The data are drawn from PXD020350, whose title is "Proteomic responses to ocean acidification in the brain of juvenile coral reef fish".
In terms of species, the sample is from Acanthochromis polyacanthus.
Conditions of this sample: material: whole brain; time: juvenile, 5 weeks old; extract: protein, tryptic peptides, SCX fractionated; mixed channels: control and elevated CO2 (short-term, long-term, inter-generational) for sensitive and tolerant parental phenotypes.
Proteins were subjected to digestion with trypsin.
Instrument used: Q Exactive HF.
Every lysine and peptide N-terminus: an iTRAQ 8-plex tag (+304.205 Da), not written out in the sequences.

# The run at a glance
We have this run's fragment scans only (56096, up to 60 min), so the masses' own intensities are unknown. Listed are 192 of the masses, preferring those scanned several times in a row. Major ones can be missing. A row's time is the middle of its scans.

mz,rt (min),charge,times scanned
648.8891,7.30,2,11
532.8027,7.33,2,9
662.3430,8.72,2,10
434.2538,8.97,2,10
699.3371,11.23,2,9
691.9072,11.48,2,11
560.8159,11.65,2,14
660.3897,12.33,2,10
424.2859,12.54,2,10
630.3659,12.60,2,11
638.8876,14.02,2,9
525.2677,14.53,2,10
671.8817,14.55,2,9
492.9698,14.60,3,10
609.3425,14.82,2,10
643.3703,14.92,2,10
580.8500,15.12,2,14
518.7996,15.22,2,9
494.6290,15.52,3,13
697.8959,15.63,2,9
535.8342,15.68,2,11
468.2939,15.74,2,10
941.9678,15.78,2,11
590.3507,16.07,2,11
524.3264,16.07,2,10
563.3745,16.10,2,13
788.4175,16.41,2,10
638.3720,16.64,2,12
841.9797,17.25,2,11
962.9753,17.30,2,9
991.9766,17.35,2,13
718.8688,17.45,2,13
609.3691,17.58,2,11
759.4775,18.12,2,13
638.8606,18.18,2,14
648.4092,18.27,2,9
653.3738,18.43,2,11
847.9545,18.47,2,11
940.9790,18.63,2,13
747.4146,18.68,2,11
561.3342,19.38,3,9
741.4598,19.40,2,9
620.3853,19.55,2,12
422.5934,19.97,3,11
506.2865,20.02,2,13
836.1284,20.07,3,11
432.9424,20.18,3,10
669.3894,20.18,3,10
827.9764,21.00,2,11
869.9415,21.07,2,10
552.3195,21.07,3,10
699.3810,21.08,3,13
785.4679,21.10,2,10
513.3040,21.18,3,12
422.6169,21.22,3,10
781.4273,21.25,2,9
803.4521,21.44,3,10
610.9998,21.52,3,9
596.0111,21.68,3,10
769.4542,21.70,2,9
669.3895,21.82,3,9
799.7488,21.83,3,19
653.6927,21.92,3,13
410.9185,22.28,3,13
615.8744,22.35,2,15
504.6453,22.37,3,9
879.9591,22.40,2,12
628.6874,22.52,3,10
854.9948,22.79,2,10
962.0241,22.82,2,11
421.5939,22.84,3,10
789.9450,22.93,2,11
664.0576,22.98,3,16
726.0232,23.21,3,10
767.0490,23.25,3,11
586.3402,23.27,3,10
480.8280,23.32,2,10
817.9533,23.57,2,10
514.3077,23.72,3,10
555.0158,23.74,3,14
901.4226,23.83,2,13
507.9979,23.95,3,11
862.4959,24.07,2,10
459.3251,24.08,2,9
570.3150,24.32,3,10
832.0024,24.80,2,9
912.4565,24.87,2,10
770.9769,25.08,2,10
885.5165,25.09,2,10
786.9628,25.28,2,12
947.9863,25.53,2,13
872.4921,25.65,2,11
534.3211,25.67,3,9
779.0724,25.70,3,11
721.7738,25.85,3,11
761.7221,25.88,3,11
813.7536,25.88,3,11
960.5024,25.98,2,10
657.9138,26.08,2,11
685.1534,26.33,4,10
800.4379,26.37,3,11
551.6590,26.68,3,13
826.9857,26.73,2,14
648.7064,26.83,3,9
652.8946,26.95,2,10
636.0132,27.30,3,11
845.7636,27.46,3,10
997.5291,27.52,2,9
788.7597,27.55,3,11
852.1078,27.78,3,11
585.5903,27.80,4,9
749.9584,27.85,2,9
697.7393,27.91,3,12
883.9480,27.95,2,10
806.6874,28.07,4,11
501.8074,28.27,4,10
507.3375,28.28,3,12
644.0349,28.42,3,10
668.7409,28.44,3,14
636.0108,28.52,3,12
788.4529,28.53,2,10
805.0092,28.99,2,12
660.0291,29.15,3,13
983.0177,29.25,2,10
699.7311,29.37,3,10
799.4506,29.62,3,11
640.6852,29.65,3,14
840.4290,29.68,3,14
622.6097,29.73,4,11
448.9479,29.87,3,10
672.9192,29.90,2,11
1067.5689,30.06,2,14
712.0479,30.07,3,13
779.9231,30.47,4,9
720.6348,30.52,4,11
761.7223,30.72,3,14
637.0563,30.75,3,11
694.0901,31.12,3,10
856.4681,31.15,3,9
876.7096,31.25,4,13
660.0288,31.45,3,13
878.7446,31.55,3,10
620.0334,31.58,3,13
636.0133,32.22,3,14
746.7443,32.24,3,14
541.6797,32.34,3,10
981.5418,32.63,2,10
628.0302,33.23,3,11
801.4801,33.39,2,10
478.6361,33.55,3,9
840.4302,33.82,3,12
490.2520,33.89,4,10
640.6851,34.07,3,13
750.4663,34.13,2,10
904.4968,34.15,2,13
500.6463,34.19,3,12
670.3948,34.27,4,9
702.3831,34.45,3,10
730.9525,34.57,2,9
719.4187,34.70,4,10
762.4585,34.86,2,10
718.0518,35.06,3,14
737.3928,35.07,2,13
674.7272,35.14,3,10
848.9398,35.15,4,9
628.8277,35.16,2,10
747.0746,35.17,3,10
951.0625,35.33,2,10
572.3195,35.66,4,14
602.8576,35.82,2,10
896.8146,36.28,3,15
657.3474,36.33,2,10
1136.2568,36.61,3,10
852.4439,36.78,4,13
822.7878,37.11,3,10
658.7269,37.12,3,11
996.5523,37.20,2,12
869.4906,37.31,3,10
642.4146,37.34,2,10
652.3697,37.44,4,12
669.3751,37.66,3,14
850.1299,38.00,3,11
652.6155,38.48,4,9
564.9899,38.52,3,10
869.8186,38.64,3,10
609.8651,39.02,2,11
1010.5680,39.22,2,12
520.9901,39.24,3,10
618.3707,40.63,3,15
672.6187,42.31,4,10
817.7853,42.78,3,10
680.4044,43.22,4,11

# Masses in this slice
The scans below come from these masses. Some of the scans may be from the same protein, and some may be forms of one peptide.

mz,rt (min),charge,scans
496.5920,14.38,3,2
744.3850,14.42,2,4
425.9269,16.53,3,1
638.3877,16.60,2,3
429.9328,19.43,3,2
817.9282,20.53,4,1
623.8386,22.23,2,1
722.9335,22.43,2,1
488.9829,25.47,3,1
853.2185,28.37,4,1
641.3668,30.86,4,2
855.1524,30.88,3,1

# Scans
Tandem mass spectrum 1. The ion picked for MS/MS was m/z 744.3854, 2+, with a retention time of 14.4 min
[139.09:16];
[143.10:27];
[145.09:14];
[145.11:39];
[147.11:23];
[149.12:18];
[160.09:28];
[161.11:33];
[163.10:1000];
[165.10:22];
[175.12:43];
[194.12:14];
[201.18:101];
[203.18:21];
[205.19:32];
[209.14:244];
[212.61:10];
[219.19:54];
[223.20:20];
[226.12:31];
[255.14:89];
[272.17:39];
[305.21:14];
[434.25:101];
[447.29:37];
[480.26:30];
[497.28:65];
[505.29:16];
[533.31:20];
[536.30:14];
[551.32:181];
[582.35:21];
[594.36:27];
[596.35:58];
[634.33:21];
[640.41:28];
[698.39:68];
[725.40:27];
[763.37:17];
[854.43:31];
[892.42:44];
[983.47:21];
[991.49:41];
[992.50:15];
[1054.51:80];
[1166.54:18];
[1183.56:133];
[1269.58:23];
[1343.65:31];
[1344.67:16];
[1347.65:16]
Leading candidate: EAEEEVPQPR (near certain)
Protein: Coronin (A0A3Q1ESE5)
Peaks accounted for:
* 434.25 = b1
* 255.14 = y2-NH3
* 1054.51 = y9
* 497.28 = y4
* 596.35 = y5
* 892.42 = b5
* 175.12 = y1
* 991.49 = b6
* 272.17 = y2
* 854.43 = y7
* 480.26 = y4-NH3
* 725.40 = y6
* 983.47 = y8
* 634.33 = b3
* 763.37 = b4
* 505.29 = b2
* 305.21 = tag ion

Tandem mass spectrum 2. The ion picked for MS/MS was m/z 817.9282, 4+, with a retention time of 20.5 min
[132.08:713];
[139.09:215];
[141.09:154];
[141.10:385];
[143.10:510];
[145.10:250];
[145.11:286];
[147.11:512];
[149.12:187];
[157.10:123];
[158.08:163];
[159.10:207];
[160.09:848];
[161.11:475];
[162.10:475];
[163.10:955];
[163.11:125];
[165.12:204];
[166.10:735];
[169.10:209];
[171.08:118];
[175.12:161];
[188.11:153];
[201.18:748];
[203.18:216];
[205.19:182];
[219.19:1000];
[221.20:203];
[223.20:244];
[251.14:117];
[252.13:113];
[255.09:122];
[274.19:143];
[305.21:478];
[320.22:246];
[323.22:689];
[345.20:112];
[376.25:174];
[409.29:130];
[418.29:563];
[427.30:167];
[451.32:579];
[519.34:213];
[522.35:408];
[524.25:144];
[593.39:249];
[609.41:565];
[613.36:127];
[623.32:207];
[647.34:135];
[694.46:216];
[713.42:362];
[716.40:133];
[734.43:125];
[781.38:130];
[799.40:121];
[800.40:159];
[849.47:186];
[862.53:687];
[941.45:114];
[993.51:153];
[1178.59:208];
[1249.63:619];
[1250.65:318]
Leading candidate: LTSQDSGAGGAPPSAGNVASSTSTPATAAK picked at isotope +1 (very likely) or LTSQDSGAGGAPPSAGN[+0.9840]VASSTSTPATAAK (long shot)
Protein: Coronin (A0A3Q1ESE5)
Peaks accounted for, taking the likeliest candidate:
* 862.53 = y6
* 1249.63 = b11
* 451.32 = y1
* 418.29 = b1
* 305.21 = tag ion
* 522.35 = y2
* 593.39 = y3
* 519.34 = b2
* 1178.59 = b10
* 849.47 = b5
* 993.51 = b7
* 734.43 = b4

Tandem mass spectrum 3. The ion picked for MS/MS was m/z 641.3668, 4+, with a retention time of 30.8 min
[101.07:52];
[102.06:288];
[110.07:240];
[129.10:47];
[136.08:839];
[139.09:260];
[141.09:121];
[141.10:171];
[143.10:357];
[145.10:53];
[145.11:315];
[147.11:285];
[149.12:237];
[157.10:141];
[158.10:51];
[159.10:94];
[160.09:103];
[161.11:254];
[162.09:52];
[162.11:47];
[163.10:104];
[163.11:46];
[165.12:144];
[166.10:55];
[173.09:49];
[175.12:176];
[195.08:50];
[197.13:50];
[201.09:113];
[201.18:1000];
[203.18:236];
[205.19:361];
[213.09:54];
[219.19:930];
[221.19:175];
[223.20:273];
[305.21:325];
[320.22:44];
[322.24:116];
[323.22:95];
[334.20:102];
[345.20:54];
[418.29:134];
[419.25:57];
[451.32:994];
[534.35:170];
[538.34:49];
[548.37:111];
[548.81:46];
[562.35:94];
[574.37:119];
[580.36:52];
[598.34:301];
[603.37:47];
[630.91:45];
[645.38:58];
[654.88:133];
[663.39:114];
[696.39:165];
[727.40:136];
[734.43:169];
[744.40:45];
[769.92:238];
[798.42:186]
Leading candidate: KEDDVLTELLAEM[+15.9949]K (near certain)
Protein: Coronin (A0A3Q1ESE5)
Peaks accounted for:
* 451.32 = y1
* 305.21 = tag ion
* 598.34 = y2
* 102.06 = immonium E
* 769.92 = b8^2
* 798.42 = y4
* 534.35 = y2-CH4SO
* 734.43 = y4-CH4SO
* 696.39 = b7-H2O^2
* 727.40 = y3
* 654.88 = b6^2
* 663.39 = y3-CH4SO
* 548.81 = b4^2

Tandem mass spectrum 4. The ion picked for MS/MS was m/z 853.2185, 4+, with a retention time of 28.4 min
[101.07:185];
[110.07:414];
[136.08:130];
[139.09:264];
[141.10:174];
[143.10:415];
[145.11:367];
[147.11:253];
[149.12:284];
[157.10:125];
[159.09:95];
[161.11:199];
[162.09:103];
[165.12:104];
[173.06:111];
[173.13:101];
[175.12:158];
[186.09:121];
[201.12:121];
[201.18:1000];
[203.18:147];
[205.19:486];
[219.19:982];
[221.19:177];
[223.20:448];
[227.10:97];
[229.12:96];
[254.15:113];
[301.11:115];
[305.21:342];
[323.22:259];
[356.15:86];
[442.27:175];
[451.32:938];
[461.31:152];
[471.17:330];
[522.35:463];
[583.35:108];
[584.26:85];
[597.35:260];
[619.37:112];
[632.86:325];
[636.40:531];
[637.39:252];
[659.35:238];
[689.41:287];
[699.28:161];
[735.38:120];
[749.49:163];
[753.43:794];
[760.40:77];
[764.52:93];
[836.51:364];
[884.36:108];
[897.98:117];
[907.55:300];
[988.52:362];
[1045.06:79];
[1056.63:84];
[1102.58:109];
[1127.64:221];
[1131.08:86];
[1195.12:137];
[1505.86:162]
Leading candidate: RPIAQWHALQPEEDIDGQLASLNAK picked at isotope +1 (near certain)
Protein: Synaptotagmin (A0A3Q1FPH6)
Peaks accounted for:
* 451.32 = y1
* 753.43 = b10^2
* 636.40 = y3
* 522.35 = y2
* 110.07 = immonium H
* 836.51 = y5
* 988.52 = b14^2
* 305.21 = tag ion
* 471.17 = internal PEED
* 632.86 = b8^2
* 907.55 = y6
* 689.41 = b9^2
* 597.35 = b7^2
* 659.35 = b14^3
* 101.07 = immonium Q
* 749.49 = y4
* 1505.86 = b10
* 699.28 = internal PEEDID
* 461.31 = b1
* 1195.12 = b18^2
* 201.12 = internal SL
* 186.09 = internal GQ
* 735.38 = b16^3
* 301.11 = internal DGQ
* 619.37 = y3-NH3
* 173.06 = internal DG
* 1102.58 = b16^2
* 173.13 = internal SL-CO
* 227.10 = internal PE
* 229.12 = internal DI
* 159.09 = immonium W
* 356.15 = internal PEE
* 1131.08 = b17^2
* 584.26 = internal PEEDI
* 1056.63 = b6
* 1045.06 = b15^2

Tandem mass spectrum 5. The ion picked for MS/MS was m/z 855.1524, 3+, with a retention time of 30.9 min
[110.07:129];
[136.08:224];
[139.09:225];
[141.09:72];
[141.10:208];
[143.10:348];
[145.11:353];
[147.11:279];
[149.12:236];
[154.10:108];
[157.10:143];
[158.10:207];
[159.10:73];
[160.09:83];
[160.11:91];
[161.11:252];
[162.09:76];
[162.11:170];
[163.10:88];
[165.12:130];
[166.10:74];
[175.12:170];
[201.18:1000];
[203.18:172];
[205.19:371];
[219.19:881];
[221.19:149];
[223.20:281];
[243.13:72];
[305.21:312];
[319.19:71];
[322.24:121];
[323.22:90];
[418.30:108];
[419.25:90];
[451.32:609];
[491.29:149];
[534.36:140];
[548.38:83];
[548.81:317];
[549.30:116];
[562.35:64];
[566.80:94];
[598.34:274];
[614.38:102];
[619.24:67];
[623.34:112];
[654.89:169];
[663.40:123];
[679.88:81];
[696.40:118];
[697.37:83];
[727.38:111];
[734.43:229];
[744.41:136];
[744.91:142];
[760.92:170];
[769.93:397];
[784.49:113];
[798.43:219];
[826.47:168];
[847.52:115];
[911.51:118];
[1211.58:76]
Leading candidate: KEDDVLTELLAEM[+15.9949]K picked at isotope +1 (near certain)
Protein: Coronin (A0A3Q1ESE5)
Peaks accounted for:
* 451.32 = y1
* 769.93 = b8^2
* 548.81 = b4^2
* 305.21 = tag ion
* 598.34 = y2
* 734.43 = y4-CH4SO
* 798.43 = y4
* 760.92 = b8-H2O^2
* 654.89 = b6^2
* 826.47 = b9^2
* 491.29 = b3^2
* 534.36 = y2-CH4SO
* 663.40 = y3-CH4SO
* 696.40 = b7-H2O^2
* 911.51 = y5
* 727.38 = y3

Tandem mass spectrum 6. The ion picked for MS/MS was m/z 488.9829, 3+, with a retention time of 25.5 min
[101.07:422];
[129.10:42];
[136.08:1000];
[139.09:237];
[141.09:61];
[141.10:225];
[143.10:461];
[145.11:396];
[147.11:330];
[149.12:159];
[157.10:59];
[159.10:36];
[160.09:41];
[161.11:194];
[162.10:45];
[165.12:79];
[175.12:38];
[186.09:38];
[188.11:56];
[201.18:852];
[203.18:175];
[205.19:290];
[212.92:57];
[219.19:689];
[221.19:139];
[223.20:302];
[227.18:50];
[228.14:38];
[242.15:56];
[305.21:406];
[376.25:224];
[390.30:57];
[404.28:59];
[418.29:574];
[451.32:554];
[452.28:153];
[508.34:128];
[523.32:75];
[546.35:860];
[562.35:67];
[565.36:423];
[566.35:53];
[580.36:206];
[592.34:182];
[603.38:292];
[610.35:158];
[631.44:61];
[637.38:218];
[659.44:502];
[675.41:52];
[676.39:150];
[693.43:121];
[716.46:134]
Leading candidate: IQLLQGGK (near certain)
Protein: Synaptotagmin (A0A3Q1FPH6)
Peaks accounted for:
* 546.35 = b2
* 418.29 = b1
* 451.32 = y1
* 659.44 = b3
* 565.36 = y3
* 101.07 = immonium Q
* 305.21 = tag ion
* 676.39 = y4-NH3
* 508.34 = y2
* 631.44 = a3
* 390.30 = a1
* 675.41 = y4-H2O

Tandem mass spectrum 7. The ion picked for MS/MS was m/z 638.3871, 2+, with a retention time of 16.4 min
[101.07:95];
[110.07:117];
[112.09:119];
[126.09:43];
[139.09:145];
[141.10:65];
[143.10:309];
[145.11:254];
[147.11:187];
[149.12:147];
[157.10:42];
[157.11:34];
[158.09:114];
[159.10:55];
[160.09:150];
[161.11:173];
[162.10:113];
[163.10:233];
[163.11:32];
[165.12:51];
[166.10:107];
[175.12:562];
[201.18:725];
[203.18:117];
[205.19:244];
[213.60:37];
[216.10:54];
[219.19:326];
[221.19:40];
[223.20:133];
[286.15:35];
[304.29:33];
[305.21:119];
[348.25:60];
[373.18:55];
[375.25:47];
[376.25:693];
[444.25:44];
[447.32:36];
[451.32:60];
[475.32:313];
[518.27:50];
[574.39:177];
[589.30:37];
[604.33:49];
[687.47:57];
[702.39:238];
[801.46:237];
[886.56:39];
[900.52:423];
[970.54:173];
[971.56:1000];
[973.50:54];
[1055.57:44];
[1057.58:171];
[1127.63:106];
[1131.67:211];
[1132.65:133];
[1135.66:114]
Leading candidate: AVVLAQSQR (near certain)
Protein: Coronin (A0A3Q1ESE5)
Peaks accounted for:
* 376.25 = b1
* 175.12 = y1
* 900.52 = y8
* 475.32 = b2
* 702.39 = y6
* 801.46 = y7
* 574.39 = b3
* 112.09 = immonium R-NH3
* 305.21 = tag ion
* 158.09 = y1-NH3
* 101.07 = immonium Q
* 348.25 = a1
* 687.47 = b4
* 373.18 = y3-NH3
* 518.27 = y4
* 886.56 = b6
* 589.30 = y5
* 447.32 = a2
* 286.15 = y2-NH3
* 157.11 = y1-H2O

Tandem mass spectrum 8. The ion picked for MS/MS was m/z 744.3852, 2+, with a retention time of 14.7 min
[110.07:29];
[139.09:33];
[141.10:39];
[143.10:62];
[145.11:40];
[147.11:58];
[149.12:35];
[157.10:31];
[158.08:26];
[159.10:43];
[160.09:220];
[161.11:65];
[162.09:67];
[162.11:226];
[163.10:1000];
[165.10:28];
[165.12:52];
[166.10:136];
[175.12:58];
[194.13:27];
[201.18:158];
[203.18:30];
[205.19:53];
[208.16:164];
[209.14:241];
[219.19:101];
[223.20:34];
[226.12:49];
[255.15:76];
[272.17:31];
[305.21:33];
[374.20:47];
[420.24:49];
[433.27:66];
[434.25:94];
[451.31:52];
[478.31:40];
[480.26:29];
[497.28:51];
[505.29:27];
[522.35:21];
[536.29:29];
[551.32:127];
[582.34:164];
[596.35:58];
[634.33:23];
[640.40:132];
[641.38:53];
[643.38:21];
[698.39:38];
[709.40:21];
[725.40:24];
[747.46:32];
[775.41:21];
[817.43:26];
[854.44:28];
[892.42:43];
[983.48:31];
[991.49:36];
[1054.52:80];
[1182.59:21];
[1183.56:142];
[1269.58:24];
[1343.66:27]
The same precursor as scan 1 and at about the same time. Recurring here: that scan's y1, y2, y4, y5, y6, y7, y8 and y9.
Leading candidate: EAEEEVPQPR (very likely)
Protein: Coronin (A0A3Q1ESE5)
Peaks accounted for:
* 434.25 = b1
* 1054.52 = y9
* 255.15 = y2-NH3
* 175.12 = y1
* 596.35 = y5
* 497.28 = y4
* 892.42 = b5
* 991.49 = b6
* 305.21 = tag ion
* 272.17 = y2
* 983.48 = y8
* 480.26 = y4-NH3
* 854.44 = y7
* 505.29 = b2
* 725.40 = y6
* 634.33 = b3

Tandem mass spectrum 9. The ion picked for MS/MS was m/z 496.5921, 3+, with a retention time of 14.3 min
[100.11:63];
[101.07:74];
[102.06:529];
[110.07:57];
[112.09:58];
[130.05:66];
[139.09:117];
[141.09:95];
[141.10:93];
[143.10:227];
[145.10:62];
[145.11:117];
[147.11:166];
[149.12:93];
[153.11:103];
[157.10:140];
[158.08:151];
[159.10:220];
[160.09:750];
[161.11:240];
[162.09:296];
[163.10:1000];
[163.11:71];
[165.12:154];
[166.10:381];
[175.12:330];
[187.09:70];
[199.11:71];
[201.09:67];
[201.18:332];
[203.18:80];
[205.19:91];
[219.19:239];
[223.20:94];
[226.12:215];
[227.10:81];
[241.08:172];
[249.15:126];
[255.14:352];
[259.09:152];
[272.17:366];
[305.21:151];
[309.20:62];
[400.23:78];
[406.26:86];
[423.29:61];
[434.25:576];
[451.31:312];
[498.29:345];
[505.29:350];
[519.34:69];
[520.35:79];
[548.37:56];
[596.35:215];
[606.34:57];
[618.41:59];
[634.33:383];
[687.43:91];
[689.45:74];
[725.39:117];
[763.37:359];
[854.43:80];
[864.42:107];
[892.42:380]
The same neutral mass as scan 8, in a different charge state and at about the same time. The peaks in common include that scan's b2, b3, b5, y1, y2, y5, y6 and y7.
Leading candidate: EAEEEVPQPR (near certain)
Protein: Coronin (A0A3Q1ESE5)
Peaks accounted for:
* 434.25 = b1
* 102.06 = immonium E
* 634.33 = b3
* 892.42 = b5
* 272.17 = y2
* 763.37 = b4
* 255.14 = y2-NH3
* 505.29 = b2
* 175.12 = y1
* 596.35 = y5
* 305.21 = tag ion
* 249.15 = y4^2
* 725.39 = y6
* 864.42 = a5
* 406.26 = a1
* 854.43 = y7
* 400.23 = y3
* 101.07 = immonium Q
* 112.09 = immonium R-NH3
* 606.34 = a3

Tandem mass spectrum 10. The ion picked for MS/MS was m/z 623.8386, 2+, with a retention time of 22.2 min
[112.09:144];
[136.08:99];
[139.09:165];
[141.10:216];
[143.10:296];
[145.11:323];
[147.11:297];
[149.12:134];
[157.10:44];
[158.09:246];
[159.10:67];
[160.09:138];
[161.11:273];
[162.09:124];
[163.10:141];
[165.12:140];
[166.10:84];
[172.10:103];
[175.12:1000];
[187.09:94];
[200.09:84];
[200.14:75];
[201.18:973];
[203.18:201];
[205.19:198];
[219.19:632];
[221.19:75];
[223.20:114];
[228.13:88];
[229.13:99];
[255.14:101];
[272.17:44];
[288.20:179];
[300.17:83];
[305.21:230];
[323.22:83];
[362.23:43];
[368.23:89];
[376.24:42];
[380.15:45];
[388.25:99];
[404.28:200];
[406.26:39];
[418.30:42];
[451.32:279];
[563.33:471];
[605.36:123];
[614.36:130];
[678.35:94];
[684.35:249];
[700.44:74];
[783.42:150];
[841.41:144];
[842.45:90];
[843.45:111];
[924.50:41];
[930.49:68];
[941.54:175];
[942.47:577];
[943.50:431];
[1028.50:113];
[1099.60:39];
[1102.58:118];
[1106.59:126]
Leading candidate: TYDVFAAR (near certain)
Protein: Cystatin-B (A0A3Q1HNE1)
Peaks accounted for:
* 175.12 = y1
* 563.33 = y5
* 684.35 = b3
* 158.09 = y1-NH3
* 305.21 = tag ion
* 783.42 = b4
* 112.09 = immonium R-NH3
* 841.41 = y7
* 136.08 = immonium Y
* 229.13 = y2-NH3
* 678.35 = y6
* 300.17 = y3-NH3
* 930.49 = b5
* 406.26 = b1

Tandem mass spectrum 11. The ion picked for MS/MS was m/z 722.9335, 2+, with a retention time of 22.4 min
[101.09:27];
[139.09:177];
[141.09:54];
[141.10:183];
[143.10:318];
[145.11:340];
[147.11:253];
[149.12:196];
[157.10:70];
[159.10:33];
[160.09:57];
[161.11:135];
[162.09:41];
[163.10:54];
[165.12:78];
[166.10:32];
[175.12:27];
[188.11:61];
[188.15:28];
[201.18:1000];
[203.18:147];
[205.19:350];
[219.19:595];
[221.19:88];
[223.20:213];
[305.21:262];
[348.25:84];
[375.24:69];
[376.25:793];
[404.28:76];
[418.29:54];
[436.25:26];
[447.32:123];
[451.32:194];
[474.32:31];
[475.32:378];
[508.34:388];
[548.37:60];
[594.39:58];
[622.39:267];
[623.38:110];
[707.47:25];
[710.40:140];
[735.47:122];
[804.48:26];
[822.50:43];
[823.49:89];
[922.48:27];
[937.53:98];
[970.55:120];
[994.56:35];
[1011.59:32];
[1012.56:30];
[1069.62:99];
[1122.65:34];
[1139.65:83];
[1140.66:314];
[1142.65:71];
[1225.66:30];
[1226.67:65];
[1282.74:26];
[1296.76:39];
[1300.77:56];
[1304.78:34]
Leading candidate: AVFLSDGK (near certain)
Protein: Coronin (A0A3Q1ESE5)
Peaks accounted for:
* 376.25 = b1
* 508.34 = y2
* 475.32 = b2
* 622.39 = b3
* 305.21 = tag ion
* 451.32 = y1
* 710.40 = y4
* 447.32 = a2
* 735.47 = b4
* 970.55 = y6
* 1069.62 = y7
* 937.53 = b6
* 823.49 = y5
* 348.25 = a1
* 594.39 = a3
* 822.50 = b5
* 804.48 = b5-H2O
* 707.47 = a4

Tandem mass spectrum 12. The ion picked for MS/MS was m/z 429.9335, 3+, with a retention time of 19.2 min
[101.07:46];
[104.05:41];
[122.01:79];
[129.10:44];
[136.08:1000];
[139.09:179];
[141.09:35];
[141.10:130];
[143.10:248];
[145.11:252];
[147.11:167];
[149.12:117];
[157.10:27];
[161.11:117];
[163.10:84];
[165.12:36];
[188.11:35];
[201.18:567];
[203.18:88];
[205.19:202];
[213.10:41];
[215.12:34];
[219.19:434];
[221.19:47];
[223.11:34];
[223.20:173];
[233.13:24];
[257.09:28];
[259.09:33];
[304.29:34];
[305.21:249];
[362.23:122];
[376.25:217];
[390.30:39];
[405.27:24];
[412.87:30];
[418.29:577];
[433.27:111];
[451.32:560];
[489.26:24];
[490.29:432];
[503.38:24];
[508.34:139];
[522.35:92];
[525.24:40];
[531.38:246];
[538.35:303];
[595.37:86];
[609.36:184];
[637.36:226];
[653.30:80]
Leading candidate: GAGFLSK (near certain)
Protein: Coronin (A0A3Q1ESE5)
Peaks accounted for:
* 451.32 = y1
* 490.29 = b3
* 538.35 = y2
* 305.21 = tag ion
* 637.36 = b4
* 609.36 = a4
* 362.23 = b1
* 433.27 = b2
* 405.27 = a2

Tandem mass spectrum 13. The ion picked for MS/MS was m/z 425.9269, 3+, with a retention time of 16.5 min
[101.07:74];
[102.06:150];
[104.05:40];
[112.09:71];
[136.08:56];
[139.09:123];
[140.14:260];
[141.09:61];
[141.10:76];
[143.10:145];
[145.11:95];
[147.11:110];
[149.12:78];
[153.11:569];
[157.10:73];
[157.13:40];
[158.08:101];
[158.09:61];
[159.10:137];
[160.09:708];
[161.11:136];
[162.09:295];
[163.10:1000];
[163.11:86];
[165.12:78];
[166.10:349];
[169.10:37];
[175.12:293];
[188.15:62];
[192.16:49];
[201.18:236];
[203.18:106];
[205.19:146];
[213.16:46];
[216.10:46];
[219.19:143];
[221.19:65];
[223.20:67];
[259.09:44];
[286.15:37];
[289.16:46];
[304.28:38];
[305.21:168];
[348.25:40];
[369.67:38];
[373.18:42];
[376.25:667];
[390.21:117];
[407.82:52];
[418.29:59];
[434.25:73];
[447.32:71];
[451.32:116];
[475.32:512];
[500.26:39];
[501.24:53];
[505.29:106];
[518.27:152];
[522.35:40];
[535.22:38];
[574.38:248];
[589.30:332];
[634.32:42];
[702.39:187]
Same neutral mass as scan 7, in a different charge state and at about the same time. The peaks in common include that scan's b1, b2, b3, y1, y4, y5 and y6.
Leading candidate: AVVLAQSQR (near certain)
Protein: Coronin (A0A3Q1ESE5)
Peaks accounted for:
* 376.25 = b1
* 475.32 = b2
* 589.30 = y5
* 175.12 = y1
* 574.38 = b3
* 702.39 = y6
* 305.21 = tag ion
* 518.27 = y4
* 390.21 = y3
* 101.07 = immonium Q
* 447.32 = a2
* 112.09 = immonium R-NH3
* 158.09 = y1-NH3
* 501.24 = y4-NH3
* 373.18 = y3-NH3
* 348.25 = a1
* 500.26 = y4-H2O
* 286.15 = y2-NH3

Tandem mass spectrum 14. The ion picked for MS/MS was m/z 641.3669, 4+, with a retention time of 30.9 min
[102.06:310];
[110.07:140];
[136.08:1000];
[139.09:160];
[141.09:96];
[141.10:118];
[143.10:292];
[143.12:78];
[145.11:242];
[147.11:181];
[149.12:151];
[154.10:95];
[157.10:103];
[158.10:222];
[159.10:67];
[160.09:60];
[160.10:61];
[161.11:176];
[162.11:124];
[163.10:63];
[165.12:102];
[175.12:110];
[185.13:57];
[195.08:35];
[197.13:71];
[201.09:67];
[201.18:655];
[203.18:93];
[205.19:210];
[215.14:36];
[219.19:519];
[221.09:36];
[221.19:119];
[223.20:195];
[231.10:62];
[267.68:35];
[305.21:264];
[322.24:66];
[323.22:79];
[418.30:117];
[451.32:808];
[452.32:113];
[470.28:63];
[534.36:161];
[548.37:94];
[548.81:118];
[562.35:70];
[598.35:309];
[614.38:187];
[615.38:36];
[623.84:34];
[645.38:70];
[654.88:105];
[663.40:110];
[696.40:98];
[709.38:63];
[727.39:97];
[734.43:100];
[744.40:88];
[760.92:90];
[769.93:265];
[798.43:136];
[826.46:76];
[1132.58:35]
Same precursor as scan 3 and at about the same time. Shared peaks include that scan's b4^2, b6^2, b8^2, y1, y2, y3 and y4.
Leading candidate: KEDDVLTELLAEM[+15.9949]K (near certain)
Protein: Coronin (A0A3Q1ESE5)
Peaks accounted for:
* 451.32 = y1
* 102.06 = immonium E
* 598.35 = y2
* 769.93 = b8^2
* 305.21 = tag ion
* 798.43 = y4
* 548.81 = b4^2
* 663.40 = y3-CH4SO
* 654.88 = b6^2
* 734.43 = y4-CH4SO
* 696.40 = b7-H2O^2
* 727.39 = y3
* 760.92 = b8-H2O^2
* 826.46 = b9^2
* 709.38 = y3-H2O

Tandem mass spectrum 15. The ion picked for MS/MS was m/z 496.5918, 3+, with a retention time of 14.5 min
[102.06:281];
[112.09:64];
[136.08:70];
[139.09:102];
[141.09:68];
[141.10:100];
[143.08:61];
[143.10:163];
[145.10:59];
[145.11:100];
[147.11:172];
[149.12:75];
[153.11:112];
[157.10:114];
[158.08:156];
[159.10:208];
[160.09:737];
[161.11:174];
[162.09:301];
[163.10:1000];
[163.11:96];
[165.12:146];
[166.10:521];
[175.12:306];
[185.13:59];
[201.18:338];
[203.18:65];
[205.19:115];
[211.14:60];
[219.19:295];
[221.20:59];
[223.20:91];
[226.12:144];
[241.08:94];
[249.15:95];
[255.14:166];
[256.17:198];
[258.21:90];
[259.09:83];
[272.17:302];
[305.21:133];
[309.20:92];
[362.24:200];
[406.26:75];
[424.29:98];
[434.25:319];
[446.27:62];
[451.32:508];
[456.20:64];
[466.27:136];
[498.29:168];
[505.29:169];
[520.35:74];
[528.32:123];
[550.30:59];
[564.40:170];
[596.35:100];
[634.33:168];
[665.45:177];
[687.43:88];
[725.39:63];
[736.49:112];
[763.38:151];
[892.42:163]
The same precursor as scan 9 and at about the same time. Recurring here: scan 9's b3, b4, b5, y1, y2, y4^2, y5 and y6.
Leading candidate: EAEEEVPQPR (near certain)
Protein: Coronin (A0A3Q1ESE5)
Peaks accounted for:
* 434.25 = b1
* 175.12 = y1
* 272.17 = y2
* 102.06 = immonium E
* 505.29 = b2
* 634.33 = b3
* 255.14 = y2-NH3
* 892.42 = b5
* 763.38 = b4
* 305.21 = tag ion
* 596.35 = y5
* 249.15 = y4^2
* 406.26 = a1
* 112.09 = immonium R-NH3
* 725.39 = y6

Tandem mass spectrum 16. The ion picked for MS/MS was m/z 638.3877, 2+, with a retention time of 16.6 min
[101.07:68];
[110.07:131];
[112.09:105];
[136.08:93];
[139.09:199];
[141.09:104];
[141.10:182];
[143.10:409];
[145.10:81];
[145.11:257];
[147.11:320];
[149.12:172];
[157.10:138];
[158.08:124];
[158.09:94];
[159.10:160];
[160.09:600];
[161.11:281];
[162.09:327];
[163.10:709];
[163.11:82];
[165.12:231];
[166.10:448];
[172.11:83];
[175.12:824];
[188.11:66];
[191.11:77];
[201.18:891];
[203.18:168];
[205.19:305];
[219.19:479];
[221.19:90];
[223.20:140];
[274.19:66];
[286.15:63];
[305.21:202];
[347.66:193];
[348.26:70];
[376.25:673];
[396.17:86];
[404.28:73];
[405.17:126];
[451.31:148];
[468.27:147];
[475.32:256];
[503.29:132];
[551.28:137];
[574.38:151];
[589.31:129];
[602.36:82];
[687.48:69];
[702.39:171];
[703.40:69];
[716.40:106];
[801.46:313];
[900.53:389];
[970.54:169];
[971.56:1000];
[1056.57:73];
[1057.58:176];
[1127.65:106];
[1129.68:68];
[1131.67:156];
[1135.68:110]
The same precursor as scan 7 and at about the same time. Recurring here: scan 7's b2, b3, b4, y1, y5, y6, y7 and y8.
Leading candidate: AVVLAQSQR (near certain)
Protein: Coronin (A0A3Q1ESE5)
Peaks accounted for:
* 175.12 = y1
* 376.25 = b1
* 900.53 = y8
* 801.46 = y7
* 475.32 = b2
* 305.21 = tag ion
* 702.39 = y6
* 574.38 = b3
* 589.31 = y5
* 112.09 = immonium R-NH3
* 158.09 = y1-NH3
* 348.26 = a1
* 687.48 = b4
* 101.07 = immonium Q
* 286.15 = y2-NH3

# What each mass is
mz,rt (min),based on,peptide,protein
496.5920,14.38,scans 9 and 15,EAEEEVPQPR,Coronin (A0A3Q1ESE5)
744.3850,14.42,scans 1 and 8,EAEEEVPQPR,Coronin (A0A3Q1ESE5)
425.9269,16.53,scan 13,AVVLAQSQR,Coronin (A0A3Q1ESE5)
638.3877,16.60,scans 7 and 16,AVVLAQSQR,Coronin (A0A3Q1ESE5)
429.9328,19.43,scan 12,GAGFLSK,Coronin (A0A3Q1ESE5)
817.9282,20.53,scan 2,LTSQDSGAGGAPPSAGNVASSTSTPATAAK picked at isotope +1,Coronin (A0A3Q1ESE5)
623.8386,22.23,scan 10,TYDVFAAR,Cystatin-B (A0A3Q1HNE1)
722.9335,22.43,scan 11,AVFLSDGK,Coronin (A0A3Q1ESE5)
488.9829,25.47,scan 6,IQLLQGGK,Synaptotagmin (A0A3Q1FPH6)
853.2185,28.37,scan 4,RPIAQWHALQPEEDIDGQLASLNAK picked at isotope +1,Synaptotagmin (A0A3Q1FPH6)
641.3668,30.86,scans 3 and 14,KEDDVLTELLAEM[+15.9949]K,Coronin (A0A3Q1ESE5)
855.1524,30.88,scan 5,KEDDVLTELLAEM[+15.9949]K picked at isotope +1,Coronin (A0A3Q1ESE5)

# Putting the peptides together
- Scans 1, 2, 3, 5, 7, 8, 9, 11, 12, 13, 14, 15 and 16: 6 peptides of Coronin (A0A3Q1ESE5). These scans cover residues 227-234, 319-325, 414-453, 468-481 and 485-493 of its 509 residues.
- Scans 4 and 6: 2 peptides of Synaptotagmin (A0A3Q1FPH6). These scans cover residues 320-327 and 405-429 of its 430 residues.